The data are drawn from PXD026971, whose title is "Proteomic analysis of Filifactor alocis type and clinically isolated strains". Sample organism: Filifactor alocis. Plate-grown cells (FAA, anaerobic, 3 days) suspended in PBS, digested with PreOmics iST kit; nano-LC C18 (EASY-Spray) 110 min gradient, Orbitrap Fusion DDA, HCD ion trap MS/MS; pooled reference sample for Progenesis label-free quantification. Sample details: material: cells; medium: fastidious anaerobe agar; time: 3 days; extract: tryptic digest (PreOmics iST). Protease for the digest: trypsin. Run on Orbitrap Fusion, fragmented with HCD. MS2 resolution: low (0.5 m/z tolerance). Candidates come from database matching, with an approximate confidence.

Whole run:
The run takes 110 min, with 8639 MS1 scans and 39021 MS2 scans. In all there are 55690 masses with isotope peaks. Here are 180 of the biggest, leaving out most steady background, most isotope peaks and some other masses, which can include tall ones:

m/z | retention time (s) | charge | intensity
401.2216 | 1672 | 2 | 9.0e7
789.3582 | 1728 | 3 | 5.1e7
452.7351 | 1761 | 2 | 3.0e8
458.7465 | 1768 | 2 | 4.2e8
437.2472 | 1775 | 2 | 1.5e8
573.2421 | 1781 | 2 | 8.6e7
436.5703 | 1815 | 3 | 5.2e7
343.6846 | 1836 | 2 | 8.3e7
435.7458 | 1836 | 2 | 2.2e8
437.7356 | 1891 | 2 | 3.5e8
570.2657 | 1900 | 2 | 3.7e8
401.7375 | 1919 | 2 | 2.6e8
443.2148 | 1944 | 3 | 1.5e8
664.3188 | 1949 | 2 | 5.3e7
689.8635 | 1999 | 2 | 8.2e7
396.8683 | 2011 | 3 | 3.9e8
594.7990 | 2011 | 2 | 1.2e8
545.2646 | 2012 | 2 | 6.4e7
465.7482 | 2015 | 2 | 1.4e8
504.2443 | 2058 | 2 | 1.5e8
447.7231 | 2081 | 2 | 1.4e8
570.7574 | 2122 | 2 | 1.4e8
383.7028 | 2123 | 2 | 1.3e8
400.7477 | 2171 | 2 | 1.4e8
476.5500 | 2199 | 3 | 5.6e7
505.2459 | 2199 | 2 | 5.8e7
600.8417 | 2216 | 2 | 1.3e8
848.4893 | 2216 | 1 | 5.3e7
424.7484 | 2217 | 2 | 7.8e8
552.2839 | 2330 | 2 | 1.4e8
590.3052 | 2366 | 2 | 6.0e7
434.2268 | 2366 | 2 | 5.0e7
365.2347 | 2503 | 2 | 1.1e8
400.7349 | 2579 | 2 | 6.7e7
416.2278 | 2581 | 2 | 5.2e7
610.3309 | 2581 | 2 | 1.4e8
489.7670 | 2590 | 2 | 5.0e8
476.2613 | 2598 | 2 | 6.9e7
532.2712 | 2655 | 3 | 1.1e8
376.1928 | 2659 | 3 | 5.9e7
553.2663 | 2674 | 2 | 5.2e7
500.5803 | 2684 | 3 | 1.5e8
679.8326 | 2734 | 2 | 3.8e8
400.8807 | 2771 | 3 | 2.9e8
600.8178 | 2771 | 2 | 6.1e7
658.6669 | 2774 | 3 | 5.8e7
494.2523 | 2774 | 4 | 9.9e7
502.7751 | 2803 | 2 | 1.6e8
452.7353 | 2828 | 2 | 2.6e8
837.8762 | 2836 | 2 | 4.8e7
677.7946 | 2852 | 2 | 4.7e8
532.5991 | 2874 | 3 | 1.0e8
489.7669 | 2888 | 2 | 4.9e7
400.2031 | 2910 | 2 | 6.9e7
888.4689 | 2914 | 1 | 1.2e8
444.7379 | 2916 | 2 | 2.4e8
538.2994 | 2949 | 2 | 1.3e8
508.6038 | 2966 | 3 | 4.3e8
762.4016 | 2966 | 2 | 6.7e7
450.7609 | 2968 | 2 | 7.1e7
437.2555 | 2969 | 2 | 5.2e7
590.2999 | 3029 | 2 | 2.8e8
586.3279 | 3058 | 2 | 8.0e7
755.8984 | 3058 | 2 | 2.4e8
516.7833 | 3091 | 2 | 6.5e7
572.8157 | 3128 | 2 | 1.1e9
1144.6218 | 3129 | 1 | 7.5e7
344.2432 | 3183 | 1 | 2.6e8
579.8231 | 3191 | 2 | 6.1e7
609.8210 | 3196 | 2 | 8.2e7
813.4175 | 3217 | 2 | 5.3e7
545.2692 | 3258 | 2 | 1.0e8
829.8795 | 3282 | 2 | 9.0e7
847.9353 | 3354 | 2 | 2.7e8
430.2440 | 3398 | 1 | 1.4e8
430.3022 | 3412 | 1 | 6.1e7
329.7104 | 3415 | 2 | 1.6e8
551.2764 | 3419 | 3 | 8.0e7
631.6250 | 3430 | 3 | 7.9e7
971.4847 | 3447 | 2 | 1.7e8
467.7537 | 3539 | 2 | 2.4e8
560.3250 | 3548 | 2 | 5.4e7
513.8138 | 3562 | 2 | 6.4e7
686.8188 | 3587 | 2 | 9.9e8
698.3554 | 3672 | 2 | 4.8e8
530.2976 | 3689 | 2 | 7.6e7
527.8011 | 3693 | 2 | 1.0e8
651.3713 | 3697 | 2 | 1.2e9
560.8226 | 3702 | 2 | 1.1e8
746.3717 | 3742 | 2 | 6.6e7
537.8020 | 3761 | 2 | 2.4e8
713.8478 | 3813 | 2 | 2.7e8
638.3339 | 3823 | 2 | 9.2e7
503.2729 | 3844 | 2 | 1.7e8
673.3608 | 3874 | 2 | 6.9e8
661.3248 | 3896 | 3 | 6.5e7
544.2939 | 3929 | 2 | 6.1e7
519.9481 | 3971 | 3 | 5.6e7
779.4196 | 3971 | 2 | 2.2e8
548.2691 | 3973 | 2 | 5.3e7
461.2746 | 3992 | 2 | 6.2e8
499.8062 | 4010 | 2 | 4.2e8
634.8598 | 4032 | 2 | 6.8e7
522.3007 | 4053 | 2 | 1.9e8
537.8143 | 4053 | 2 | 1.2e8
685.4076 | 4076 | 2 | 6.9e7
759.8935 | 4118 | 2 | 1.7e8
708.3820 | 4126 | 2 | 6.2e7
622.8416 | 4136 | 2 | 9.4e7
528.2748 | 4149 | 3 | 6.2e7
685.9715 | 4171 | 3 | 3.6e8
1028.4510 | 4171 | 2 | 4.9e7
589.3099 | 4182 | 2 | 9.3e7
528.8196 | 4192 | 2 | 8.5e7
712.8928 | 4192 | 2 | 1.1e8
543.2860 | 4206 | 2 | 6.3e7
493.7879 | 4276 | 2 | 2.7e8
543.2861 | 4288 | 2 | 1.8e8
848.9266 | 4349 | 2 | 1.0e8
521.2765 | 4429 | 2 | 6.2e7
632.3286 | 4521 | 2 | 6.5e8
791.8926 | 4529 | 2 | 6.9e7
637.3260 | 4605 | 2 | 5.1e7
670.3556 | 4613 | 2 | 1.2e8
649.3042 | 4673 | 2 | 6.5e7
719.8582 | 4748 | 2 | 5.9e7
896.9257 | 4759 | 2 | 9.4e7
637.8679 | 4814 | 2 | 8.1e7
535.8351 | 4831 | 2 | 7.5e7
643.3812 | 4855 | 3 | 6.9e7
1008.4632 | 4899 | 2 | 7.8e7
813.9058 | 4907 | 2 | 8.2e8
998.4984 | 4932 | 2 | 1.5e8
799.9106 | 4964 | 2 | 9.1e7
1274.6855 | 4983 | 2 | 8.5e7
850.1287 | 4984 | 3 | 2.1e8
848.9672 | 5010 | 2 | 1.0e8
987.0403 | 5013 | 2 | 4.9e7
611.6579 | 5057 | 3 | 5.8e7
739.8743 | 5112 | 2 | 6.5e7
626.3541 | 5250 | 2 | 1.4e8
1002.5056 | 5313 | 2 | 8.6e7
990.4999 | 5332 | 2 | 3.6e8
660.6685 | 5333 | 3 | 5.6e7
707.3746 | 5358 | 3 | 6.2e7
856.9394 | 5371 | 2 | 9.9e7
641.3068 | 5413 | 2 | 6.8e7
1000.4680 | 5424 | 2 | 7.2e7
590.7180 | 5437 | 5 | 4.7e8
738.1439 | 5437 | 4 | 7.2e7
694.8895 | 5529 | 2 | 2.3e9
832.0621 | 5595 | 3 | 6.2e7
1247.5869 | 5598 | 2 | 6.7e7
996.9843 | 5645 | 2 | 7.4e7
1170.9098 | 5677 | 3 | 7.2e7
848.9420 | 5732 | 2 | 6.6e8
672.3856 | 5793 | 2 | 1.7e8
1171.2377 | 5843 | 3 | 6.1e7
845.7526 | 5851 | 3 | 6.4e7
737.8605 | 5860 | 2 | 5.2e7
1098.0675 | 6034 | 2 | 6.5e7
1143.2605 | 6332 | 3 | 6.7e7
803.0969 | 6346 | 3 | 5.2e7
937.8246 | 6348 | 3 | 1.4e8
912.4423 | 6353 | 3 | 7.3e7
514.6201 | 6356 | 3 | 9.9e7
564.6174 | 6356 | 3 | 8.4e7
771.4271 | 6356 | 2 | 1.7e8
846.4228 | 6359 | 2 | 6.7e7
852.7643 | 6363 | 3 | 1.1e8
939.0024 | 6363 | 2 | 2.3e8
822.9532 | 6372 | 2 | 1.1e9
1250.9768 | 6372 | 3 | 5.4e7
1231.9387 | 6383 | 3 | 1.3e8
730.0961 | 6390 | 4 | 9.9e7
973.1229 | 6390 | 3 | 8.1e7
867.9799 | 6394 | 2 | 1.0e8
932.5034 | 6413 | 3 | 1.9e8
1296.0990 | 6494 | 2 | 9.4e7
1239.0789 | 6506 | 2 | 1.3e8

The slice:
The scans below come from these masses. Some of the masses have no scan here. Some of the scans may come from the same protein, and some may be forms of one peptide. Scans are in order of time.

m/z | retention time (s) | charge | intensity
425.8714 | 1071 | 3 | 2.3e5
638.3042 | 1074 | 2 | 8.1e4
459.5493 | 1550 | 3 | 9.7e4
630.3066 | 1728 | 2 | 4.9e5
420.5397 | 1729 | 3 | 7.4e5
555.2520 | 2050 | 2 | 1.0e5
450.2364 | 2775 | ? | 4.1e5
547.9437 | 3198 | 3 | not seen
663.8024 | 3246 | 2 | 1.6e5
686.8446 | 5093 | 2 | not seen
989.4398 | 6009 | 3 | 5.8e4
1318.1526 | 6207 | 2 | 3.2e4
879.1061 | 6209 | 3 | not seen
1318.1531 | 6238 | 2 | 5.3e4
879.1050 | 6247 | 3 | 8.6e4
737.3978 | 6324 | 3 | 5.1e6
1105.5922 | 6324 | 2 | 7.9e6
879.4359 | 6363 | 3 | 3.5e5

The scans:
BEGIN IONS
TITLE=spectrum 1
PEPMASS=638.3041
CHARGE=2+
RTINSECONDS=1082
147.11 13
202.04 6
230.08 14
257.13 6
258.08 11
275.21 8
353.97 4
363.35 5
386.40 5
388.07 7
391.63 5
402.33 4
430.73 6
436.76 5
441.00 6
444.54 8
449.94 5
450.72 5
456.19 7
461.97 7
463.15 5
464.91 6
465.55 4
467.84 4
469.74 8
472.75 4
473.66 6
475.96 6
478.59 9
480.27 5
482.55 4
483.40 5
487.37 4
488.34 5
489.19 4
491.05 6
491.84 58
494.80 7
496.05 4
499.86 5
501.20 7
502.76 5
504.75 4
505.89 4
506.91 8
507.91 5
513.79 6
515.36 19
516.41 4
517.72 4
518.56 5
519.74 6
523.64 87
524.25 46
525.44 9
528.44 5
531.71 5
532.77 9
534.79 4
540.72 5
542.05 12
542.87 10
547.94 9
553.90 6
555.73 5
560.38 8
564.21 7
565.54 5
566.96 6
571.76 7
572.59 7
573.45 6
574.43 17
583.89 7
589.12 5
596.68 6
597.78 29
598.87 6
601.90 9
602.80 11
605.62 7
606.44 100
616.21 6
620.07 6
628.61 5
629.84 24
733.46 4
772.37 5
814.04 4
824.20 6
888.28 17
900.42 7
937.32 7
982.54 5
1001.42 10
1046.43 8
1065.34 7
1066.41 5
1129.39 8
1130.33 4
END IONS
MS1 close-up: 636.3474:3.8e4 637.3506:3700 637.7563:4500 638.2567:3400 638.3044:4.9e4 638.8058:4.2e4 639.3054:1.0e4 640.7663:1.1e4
Explained peaks: y1 147.11, a2 202.04, b2 230.08, y2-H2O 257.13, y2-NH3 258.08, y2 275.21, b4 456.19, y8(2+) 523.64, b7 888.28, b8 1001.42, y8 1046.43, b9 1129.39, b9 iso1 1130.33
Leading candidate: NDPERM[Oxidation]ELQK [98%]

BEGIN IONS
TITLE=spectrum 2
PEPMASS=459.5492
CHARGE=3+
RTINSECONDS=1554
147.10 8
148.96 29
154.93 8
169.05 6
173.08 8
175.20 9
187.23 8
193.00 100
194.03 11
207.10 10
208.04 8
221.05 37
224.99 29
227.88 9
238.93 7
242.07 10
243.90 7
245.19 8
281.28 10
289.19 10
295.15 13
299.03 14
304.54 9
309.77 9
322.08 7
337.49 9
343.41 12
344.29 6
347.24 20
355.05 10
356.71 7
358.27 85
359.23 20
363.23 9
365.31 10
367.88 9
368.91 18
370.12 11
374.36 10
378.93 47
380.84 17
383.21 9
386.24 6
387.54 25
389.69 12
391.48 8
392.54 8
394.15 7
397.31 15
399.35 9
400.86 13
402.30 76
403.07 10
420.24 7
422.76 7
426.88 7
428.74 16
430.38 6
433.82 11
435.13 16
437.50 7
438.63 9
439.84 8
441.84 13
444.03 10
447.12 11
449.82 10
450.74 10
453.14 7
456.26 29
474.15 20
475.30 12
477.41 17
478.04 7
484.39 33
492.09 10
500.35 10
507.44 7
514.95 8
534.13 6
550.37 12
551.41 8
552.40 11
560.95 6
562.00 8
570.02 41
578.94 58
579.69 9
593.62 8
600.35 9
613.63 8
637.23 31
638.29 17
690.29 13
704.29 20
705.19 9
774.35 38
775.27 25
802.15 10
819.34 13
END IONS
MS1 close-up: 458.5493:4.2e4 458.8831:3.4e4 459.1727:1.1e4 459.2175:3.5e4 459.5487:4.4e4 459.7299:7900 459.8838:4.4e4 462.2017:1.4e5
Explained peaks: y1 175.20, a2 193.00, b2 221.05, y3 359.23, y6(2+) 387.54, y7(2+) or y4-H2O 456.26, y4 474.15, y9(2+) 550.37, y10(2+) 578.94, y5 637.23, y5 iso1 638.29, y6 774.35
Leading candidate: GYGTSHHYDALR [95%]

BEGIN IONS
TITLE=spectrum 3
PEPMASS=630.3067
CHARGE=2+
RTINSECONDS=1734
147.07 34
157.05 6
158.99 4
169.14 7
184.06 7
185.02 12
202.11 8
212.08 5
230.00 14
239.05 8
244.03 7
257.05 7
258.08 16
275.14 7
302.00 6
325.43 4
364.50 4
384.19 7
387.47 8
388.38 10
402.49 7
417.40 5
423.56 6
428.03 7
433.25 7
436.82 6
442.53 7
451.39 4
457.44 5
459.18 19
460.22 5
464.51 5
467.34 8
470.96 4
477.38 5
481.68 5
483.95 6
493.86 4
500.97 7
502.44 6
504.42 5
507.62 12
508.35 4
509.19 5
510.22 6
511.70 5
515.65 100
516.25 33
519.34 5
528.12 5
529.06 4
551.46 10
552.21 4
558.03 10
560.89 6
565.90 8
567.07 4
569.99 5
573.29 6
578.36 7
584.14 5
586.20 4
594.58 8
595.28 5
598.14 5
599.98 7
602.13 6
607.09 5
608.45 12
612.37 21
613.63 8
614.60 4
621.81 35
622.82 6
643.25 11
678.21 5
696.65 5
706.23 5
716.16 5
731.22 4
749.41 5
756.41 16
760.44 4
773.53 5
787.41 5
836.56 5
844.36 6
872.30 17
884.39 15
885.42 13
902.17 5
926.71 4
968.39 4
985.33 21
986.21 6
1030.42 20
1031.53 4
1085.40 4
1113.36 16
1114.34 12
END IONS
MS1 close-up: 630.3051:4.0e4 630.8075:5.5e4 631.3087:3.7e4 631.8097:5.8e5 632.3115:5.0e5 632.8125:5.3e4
Relative to scan 1, the neutral mass is about 15.99 Da lighter. The peaks in common include scan 1's b2, y1 and y2. Shifted by that mass, divided by the ion's charge: scan 1's b7 to 872.30, b8 to 985.33, b9 to 1113.36, y8 to 1030.42, y8(2+) to 515.65.
Explained peaks: y1 147.07, a2 202.11, b2-H2O 212.08, b2 230.00, y2-NH3 258.08, y2 275.14, y3 388.38, y8(2+) 515.65, b5-NH3 595.28, b5 612.37, b7 872.30, b8-NH3 968.39, b8 985.33, b8 iso1 986.21, y8 1030.42, y8 iso1 1031.53, b9 1113.36, b9 iso1 1114.34
Leading candidate: NDPERMELQK [99%]

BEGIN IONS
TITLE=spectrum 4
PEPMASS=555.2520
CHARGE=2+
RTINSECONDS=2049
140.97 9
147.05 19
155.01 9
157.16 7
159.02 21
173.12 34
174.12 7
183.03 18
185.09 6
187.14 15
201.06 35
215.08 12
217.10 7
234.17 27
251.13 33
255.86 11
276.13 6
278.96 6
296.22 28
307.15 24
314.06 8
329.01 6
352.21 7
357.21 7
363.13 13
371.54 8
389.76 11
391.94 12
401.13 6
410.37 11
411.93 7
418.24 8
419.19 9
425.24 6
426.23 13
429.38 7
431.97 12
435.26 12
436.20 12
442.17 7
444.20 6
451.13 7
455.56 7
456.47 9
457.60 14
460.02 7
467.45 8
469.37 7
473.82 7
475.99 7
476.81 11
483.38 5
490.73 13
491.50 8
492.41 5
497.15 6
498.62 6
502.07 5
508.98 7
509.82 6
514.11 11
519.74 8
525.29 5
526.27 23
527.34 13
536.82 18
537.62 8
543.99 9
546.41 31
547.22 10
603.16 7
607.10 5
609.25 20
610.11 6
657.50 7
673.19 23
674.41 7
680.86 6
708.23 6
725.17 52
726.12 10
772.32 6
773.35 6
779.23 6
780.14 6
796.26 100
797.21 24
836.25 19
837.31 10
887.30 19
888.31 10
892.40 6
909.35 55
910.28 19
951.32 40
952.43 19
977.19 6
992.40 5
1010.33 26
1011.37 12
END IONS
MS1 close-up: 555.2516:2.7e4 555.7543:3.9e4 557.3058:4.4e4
Explained peaks: y1 147.05, a2 173.12, b2-H2O 183.03, b2 201.06, b3-H2O 296.22, y2 307.15, b3 314.06, a4 357.21, y5(2+) 363.13, prec-H2O(2+) 546.41, y5-NH3 708.23, y5 725.17, y5 iso1 726.12, y6-NH3 779.23, y6 796.26, y6 iso1 797.21, y7-NH3 892.40, y7 909.35, y7 iso1 910.28, y8-H2O 992.40, y8 1010.33, y8 iso1 1011.37
Leading candidate: VTLAC[Carbamidomethyl]Q[Deamidated]EC[Carbamidomethyl]K [99%]

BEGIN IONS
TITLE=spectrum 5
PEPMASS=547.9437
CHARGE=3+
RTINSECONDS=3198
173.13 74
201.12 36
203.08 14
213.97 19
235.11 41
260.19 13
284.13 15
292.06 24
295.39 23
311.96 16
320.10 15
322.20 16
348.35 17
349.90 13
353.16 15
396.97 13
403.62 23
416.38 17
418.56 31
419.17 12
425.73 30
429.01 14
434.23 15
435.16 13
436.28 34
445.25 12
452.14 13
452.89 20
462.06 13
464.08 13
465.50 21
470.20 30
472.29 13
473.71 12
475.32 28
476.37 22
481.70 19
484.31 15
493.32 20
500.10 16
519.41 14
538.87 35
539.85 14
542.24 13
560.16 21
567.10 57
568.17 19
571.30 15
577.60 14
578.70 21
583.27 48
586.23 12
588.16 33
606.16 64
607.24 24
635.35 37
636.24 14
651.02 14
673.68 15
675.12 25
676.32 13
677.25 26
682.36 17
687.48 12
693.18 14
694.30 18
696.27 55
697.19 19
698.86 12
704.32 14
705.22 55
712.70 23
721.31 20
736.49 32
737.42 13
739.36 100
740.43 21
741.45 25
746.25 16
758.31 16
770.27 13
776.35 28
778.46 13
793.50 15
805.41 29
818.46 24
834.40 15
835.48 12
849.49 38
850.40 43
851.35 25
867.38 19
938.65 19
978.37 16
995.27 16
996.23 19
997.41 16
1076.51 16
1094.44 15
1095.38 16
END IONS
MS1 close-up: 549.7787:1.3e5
Explained peaks: a2 173.13, b2 201.12, y2 322.20, y3 436.28, b10(2+) 473.71, prec-H2O(3+) 542.24, y4 567.10, y4 iso1 568.17, y5 696.27, y5 iso1 697.19, b7 704.32, y13(2+) 721.31, b9 818.46, y9 995.27, y10 1094.44
Leading candidate: LSPHIVGGGQEMNFR [85%]

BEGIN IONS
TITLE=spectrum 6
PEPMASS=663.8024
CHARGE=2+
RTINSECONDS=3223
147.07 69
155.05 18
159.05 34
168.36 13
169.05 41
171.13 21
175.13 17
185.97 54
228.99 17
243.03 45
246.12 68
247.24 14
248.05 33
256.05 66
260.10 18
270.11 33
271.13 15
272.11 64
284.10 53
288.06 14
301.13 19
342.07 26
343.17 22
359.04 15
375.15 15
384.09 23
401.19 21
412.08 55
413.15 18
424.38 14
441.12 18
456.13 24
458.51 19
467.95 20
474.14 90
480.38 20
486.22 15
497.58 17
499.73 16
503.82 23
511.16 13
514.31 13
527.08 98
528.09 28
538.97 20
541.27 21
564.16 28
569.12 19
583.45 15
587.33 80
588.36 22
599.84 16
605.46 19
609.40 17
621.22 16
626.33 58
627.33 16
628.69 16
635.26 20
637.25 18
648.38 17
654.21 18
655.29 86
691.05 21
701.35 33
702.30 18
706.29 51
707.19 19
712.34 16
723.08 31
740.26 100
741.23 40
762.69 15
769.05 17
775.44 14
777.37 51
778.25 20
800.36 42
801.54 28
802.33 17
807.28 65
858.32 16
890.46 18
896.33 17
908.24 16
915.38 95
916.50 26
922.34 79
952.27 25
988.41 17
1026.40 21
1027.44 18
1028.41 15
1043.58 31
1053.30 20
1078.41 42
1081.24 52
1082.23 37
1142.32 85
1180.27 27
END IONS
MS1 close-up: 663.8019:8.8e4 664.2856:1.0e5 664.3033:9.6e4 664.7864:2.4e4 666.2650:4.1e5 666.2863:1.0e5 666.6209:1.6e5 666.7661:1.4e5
Explained peaks: no ion series assigned
Leading candidate: not identified

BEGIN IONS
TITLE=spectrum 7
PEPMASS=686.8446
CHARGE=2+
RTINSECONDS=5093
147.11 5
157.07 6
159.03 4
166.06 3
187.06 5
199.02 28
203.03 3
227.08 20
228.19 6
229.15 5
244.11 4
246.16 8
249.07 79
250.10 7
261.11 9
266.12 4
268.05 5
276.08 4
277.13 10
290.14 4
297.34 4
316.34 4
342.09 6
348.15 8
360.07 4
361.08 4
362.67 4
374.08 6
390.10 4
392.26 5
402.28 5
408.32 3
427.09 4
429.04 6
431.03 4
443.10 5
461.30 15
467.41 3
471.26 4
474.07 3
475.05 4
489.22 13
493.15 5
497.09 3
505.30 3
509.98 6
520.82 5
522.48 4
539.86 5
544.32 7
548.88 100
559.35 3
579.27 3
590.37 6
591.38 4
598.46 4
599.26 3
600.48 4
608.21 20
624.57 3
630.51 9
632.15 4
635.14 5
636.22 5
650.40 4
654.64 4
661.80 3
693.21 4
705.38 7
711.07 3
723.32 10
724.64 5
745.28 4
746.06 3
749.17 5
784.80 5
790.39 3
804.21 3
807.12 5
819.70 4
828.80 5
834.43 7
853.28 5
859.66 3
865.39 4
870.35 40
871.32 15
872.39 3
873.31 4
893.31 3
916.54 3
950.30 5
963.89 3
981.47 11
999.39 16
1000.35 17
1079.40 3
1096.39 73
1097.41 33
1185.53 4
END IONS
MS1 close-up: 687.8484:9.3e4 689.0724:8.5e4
Explained peaks: y1 147.11, y2-NH3 244.11, a2 249.07, y2 261.11, b2 277.13, y3 348.15, b3 374.08, y4 461.30, y9(2+) 548.88, y5-H2O 590.37, y5 608.21, y10(2+) 630.51, b5 650.40, y6-H2O 705.38, y6 723.32, y7 870.35, y7 iso1 871.32, y8-H2O 981.47, y8 999.39, y9 1096.39, y9 iso1 1097.41
Leading candidate: IYPEFDFLSNK [99%]

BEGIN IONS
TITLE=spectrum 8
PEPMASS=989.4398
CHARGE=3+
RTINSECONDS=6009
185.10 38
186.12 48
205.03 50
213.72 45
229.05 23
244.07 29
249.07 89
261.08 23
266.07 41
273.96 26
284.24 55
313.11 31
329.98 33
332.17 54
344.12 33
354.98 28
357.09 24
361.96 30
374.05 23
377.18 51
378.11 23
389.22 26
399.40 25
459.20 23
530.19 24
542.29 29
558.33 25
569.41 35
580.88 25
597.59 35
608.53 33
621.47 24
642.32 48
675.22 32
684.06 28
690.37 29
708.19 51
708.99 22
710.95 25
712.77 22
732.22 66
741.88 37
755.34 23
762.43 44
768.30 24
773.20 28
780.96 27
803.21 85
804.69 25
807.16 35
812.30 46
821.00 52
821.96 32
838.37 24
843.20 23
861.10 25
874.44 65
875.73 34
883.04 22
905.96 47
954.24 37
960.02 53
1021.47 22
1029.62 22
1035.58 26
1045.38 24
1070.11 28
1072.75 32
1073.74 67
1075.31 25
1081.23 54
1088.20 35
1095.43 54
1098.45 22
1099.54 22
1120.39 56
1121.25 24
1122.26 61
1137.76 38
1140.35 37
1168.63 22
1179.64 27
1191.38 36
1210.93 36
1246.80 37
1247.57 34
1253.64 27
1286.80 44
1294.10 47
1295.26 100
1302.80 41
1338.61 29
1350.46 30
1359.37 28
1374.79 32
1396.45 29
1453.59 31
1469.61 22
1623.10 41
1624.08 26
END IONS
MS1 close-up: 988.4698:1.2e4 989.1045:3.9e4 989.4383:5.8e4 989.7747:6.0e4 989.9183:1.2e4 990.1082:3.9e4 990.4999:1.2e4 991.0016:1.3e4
Explained peaks: no ion series assigned
Leading candidate: unassigned

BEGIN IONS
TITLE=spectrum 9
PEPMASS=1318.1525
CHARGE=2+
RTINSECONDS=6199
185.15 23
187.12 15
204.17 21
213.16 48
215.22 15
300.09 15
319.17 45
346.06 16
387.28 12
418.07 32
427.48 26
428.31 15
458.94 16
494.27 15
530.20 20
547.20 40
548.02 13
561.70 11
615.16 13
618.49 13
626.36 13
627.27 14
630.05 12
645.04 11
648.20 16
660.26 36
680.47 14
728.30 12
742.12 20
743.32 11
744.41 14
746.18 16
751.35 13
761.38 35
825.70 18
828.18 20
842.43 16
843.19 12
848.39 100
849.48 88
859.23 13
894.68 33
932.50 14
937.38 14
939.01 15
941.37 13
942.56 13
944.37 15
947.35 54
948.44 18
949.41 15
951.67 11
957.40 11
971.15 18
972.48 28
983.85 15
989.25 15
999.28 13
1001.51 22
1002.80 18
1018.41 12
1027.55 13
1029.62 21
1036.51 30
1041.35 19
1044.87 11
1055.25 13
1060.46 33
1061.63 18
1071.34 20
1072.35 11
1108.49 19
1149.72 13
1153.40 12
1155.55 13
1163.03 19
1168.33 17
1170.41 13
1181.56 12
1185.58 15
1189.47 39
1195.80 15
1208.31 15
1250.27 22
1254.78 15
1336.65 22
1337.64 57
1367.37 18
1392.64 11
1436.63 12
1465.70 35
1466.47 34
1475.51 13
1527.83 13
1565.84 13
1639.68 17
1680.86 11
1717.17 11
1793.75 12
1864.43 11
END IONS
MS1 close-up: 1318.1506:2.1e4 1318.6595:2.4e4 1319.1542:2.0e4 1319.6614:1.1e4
Explained peaks: a2 185.15, y2-NH3 187.12, y2 204.17, b2 213.16, y3 319.17, y4 418.07, b4 427.48, y5-NH3 530.20, y5 547.20, y5 iso1 548.02, y6 660.26, y7-NH3 744.41, y7 761.38, b8 842.43, y8 848.39, y9 947.35, y9 iso1 948.44, y10 1060.46, y10 iso1 1061.63, b10 1071.34, b10 iso1 1072.35, b11-NH3 1153.40, y21(2+) 1155.55, b11 1170.41, y11 1189.47, y12 1336.65, y13 1465.70, y16 1793.75
Leading candidate: IVLTDENGNDVEFELVSTLEVDGK [98%]

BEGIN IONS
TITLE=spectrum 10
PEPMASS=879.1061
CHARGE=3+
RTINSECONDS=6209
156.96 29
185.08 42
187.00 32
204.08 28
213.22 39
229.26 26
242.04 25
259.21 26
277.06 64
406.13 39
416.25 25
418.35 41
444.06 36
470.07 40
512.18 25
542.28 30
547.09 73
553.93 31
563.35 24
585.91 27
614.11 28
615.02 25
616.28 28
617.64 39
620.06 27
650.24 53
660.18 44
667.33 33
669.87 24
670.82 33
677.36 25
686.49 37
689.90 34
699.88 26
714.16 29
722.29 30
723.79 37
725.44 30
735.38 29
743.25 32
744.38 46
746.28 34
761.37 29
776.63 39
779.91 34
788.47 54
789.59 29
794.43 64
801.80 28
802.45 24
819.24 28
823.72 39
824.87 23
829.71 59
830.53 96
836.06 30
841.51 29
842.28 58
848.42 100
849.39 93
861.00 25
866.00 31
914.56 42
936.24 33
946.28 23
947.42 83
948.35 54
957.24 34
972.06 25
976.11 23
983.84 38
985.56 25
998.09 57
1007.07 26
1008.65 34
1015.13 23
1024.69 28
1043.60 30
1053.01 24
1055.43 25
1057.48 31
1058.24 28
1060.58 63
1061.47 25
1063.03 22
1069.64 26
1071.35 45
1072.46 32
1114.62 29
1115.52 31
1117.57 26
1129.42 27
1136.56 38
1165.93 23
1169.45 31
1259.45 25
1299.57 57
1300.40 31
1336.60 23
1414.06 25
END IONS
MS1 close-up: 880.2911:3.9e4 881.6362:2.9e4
Same neutral mass as scan 9, at another charge and at about the same time. Shared peaks include scan 9's y4, y5, y6, y7, y8, y9, y10 and y12.
Explained peaks: a2 185.08, y2 204.08, b2 213.22, y4 418.35, b5 542.28, y5 547.09, b12(2+) 650.24, y6 660.18, b13(2+) 723.79, y7 761.37, b14(2+) 788.47, b15-H2O(2+) 836.06, b8 842.28, y8 848.42, y9 947.42, y9 iso1 948.35, y10 1060.58, y10 iso1 1061.47, b10 1071.35, b10 iso1 1072.46, b12 1299.57, b12 iso1 1300.40, y12 1336.60
Leading candidate: IVLTDENGNDVEFELVSTLEVDGK [99%]

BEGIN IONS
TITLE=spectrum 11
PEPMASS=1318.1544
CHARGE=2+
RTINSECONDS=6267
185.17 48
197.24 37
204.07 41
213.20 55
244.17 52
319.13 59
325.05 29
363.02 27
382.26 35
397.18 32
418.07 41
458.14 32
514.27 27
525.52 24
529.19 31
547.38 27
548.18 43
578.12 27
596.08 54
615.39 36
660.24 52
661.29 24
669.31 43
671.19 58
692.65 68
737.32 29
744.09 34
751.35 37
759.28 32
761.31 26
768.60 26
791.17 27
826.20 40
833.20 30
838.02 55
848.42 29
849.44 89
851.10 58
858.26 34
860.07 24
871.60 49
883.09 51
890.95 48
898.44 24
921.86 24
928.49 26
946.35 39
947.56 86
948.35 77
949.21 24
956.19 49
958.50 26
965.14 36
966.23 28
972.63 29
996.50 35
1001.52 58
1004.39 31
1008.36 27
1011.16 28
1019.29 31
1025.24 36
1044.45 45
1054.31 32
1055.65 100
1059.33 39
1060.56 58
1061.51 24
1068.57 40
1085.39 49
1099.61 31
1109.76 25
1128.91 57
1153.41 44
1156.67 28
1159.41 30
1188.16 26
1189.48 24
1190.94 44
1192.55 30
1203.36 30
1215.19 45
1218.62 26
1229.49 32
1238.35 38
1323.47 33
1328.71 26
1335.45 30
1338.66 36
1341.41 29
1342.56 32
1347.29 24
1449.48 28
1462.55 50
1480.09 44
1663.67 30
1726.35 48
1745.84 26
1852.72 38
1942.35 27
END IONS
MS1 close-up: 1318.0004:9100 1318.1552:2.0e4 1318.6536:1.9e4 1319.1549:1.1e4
Same neutral mass as scan 10, in a different charge state. Shared peaks include that scan's y2, y4, y5, y6, y7, y8, y9 and y10.
Explained peaks: a2 185.17, y2 204.07, b2 213.20, y3 319.13, y4 418.07, a5 514.27, y5 547.38, y6 660.24, y6 iso1 661.29, b6 671.19, y7 761.31, y8 848.42, a9 928.49, y9 947.56, y10 1060.56, y10 iso1 1061.51, y11 1189.48
Leading candidate: IVLTDENGNDVEFELVSTLEVDGK [99%]

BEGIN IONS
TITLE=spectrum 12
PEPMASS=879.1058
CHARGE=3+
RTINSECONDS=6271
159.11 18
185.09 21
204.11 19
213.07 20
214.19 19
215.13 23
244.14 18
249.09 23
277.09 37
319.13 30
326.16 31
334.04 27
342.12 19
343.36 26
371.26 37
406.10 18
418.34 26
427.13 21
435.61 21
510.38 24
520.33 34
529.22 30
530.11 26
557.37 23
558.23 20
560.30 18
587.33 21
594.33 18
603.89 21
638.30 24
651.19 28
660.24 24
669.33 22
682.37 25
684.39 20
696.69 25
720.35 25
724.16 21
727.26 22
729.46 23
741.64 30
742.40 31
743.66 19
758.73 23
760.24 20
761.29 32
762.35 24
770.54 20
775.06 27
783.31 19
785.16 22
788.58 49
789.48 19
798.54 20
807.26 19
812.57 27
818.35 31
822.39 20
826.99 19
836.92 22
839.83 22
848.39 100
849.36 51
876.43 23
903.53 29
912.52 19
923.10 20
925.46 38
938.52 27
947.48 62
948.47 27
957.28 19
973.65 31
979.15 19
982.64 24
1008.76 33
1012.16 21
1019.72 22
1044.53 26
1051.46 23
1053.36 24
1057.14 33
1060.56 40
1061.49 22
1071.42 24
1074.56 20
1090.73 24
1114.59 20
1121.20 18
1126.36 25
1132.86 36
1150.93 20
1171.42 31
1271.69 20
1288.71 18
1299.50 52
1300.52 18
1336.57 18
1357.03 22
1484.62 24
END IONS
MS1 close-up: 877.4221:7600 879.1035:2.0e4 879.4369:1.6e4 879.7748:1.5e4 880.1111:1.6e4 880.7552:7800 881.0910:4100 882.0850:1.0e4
Same precursor as scan 10. The peaks in common include that scan's b14(2+), y2, y6, y7, y8, y9, y10 and y12.
Explained peaks: a2 185.09, y2 204.11, b2 213.07, y3 319.13, b3 326.16, y5-H2O 529.22, y6 660.24, y12(2+) 669.33, y7 761.29, b14(2+) 788.58, y8 848.39, y8 iso1 849.36, y9 947.48, y9 iso1 948.47, y10 1060.56, y10 iso1 1061.49, b10 1071.42, b12 1299.50, b12 iso1 1300.52, y12 1336.57
Leading candidate: IVLTDENGNDVEFELVSTLEVDGK [99%]

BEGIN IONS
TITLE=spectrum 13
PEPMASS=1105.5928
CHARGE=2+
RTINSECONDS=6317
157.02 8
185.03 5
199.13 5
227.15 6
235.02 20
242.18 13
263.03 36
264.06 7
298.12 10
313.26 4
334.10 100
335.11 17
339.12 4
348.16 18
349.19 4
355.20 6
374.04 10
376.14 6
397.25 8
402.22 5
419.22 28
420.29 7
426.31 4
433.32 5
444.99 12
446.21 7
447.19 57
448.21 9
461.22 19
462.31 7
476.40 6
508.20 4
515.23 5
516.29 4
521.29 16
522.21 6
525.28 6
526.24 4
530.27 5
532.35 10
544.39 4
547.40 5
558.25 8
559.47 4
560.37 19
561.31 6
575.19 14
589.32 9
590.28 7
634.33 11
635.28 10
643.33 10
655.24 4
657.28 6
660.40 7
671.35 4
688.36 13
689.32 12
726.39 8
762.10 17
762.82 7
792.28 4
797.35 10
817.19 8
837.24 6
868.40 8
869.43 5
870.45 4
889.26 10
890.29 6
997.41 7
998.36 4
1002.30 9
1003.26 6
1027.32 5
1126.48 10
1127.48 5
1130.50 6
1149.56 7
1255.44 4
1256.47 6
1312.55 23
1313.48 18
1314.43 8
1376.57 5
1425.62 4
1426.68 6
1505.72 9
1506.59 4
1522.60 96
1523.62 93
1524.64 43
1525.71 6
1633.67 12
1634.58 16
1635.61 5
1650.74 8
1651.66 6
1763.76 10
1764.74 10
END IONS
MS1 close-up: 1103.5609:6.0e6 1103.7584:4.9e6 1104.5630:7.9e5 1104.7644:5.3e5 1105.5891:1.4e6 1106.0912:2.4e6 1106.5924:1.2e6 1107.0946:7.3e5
Explained peaks: a2 235.02, y2-H2O 242.18, b2 263.03, b3 334.10, y3 374.04, a4 419.22, b4 447.19, b4 iso1 448.21, y4 521.29, y4 iso1 522.21, a5 532.35, b5 560.37, b5 iso1 561.31, y5 634.33, a6 660.40, b6-NH3 671.35, b6 688.36, y13(2+) 762.10, y6 797.35, y7 868.40, y7 iso1 869.43, y8 997.41, y8 iso1 998.36, y9 1126.48, y9 iso1 1127.48, y11 1312.55, y11 iso1 1313.48, y12 1425.62, y13-NH3 1505.72, y13-NH3 iso1 1506.59, y13 1522.60, y13 iso1 1523.62, y14-NH3 1633.67, y14 1650.74, y14 iso1 1651.66, y15 1763.76, y15 iso1 1764.74
Leading candidate: VYAILQPIGEEEAYIFNLK [99%]

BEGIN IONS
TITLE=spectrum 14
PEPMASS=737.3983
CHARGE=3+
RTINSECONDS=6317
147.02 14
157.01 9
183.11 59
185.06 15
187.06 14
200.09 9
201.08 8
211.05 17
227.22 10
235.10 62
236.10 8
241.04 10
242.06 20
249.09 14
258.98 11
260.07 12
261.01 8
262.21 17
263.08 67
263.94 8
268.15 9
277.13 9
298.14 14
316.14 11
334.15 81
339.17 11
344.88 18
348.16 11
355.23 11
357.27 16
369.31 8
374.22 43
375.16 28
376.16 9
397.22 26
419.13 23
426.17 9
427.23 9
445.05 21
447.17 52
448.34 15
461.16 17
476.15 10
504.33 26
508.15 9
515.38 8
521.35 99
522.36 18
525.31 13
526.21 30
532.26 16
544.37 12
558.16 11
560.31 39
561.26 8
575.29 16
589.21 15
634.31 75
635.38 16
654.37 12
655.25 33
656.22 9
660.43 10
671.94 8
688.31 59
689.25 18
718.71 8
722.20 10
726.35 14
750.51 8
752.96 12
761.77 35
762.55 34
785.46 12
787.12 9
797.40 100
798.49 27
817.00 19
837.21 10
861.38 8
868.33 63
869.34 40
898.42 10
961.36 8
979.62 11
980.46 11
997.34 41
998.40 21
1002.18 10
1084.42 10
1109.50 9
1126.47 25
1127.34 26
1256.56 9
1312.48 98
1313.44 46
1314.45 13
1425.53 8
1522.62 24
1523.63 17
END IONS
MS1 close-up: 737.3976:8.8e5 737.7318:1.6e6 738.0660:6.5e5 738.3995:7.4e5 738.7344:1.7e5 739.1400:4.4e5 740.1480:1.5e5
Same neutral mass as scan 13, in a different charge state and at about the same time. The peaks in common include that scan's y6, y7, y8, y9, y11, y12, y13 and y13(2+).
Explained peaks: y1 147.02, a2 235.10, y2 260.07, b2 263.08, b3-H2O 316.14, b3 334.15, y3 374.22, b4 447.17, b4 iso1 448.34, y4 521.35, y4 iso1 522.36, a5 532.26, b5 560.31, b5 iso1 561.26, y5 634.31, y5 iso1 635.38, b12(2+) 671.94, b6 688.31, b6 iso1 689.25, y13-H2O(2+) 752.96, y13(2+) 761.77, b7 785.46, y6 797.40, y6 iso1 798.49, y7 868.33, y7 iso1 869.34, b8 898.42, y8-NH3 980.46, y8 997.34, y8 iso1 998.40, y9-NH3 1109.50, y9 1126.47, y11 1312.48, y11 iso1 1313.44, y12 1425.53, y13 1522.62, y13 iso1 1523.63
Leading candidate: VYAILQPIGEEEAYIFNLK [99%]

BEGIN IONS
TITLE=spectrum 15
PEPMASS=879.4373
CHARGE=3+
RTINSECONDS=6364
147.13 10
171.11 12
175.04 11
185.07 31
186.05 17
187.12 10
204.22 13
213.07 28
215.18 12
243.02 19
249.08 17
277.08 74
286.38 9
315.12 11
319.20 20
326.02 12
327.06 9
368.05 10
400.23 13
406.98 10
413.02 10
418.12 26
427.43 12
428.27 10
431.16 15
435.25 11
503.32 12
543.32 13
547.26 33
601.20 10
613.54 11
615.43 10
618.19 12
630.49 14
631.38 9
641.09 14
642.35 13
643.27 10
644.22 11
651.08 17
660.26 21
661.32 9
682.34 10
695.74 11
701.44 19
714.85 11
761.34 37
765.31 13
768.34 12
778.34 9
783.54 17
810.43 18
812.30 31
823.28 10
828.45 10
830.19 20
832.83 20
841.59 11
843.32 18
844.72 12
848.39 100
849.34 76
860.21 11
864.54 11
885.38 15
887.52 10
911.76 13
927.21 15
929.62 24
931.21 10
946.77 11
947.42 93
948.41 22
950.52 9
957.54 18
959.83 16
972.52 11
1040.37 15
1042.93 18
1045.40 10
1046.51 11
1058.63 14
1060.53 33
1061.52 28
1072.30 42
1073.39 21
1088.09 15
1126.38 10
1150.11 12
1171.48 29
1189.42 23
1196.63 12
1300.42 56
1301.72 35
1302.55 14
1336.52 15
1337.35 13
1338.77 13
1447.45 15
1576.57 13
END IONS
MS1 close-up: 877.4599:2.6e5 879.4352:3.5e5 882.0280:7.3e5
Compared with scan 10, the neutral mass is about 0.99 Da heavier. The peaks in common include scan 10's b2, y4, y5, y6, y7, y8, y9 and y10.
Explained peaks: y1 147.13, a2 185.07, b2 213.07, y3 319.20, y4 418.12, y5 547.26, y6 660.26, y6 iso1 661.32, y7 761.34, b7-H2O 768.34, b8 843.32, y8 848.39, y9 947.42, y9 iso1 948.41, b19(2+) 1045.40, y10 1060.53, b10 1072.30, b10 iso1 1073.39, b11 1171.48, y11 1189.42, b12 1300.42, b14 1576.57
Leading candidate: IVLTDEN[Deamidated]GNDVEFELVSTLEVDGK [60%] or IVLTDENGN[Deamidated]DVEFELVSTLEVDGK [5%]
Too few site-determining ions to place the modification firmly.

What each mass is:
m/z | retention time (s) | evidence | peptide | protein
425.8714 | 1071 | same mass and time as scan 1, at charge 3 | NDPERM[Oxidation]ELQK | rpmG
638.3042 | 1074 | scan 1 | NDPERM[Oxidation]ELQK | rpmG
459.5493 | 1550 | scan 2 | GYGTSHHYDALR | rnhB
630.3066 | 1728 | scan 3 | NDPERMELQK | rpmG
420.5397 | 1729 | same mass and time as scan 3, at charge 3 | NDPERMELQK | rpmG
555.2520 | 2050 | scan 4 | VTLAC[Carbamidomethyl]Q[Deamidated]EC[Carbamidomethyl]K | rpmG
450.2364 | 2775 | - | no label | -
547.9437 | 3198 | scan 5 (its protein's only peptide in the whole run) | LSPHIVGGGQEMNFR | Aminotransferase, class V (D6GRT0) (rests on one peptide)
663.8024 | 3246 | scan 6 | no label | -
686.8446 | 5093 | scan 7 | IYPEFDFLSNK | rnhB
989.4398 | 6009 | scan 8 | no label | -
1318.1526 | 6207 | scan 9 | IVLTDENGNDVEFELVSTLEVDGK | UPF0473 protein HMPREF0389_00965 (D6GQJ0)
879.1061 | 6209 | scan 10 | IVLTDENGNDVEFELVSTLEVDGK | UPF0473 protein HMPREF0389_00965 (D6GQJ0)
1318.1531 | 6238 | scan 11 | IVLTDENGNDVEFELVSTLEVDGK | UPF0473 protein HMPREF0389_00965 (D6GQJ0)
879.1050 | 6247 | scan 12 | IVLTDENGNDVEFELVSTLEVDGK | UPF0473 protein HMPREF0389_00965 (D6GQJ0)
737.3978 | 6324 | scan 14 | VYAILQPIGEEEAYIFNLK | UPF0473 protein HMPREF0389_00965 (D6GQJ0)
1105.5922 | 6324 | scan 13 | VYAILQPIGEEEAYIFNLK | UPF0473 protein HMPREF0389_00965 (D6GQJ0)
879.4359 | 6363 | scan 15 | IVLTDEN[Deamidated]GNDVEFELVSTLEVDGK (uncertain) | UPF0473 protein HMPREF0389_00965 (D6GQJ0), if the peptide is right

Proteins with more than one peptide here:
- Scans 1, 3 and 4: 2 peptides of Large ribosomal subunit protein bL33 (rpmG, E8RK60). These scans cover residues 5-13 and 25-34 of its 49 residues.
- Scans 2 and 7: 2 peptides of Ribonuclease HII (rnhB, D6GPS6). These scans cover residues 219-241 of its 256 residues.
- Scans 9, 10, 11, 12, 13 and 14: 2 peptides of UPF0473 protein HMPREF0389_00965 (HMPREF0389_00965, D6GQJ0). These scans cover residues 7-49 of its 81 residues. Scan 15 may belong here too.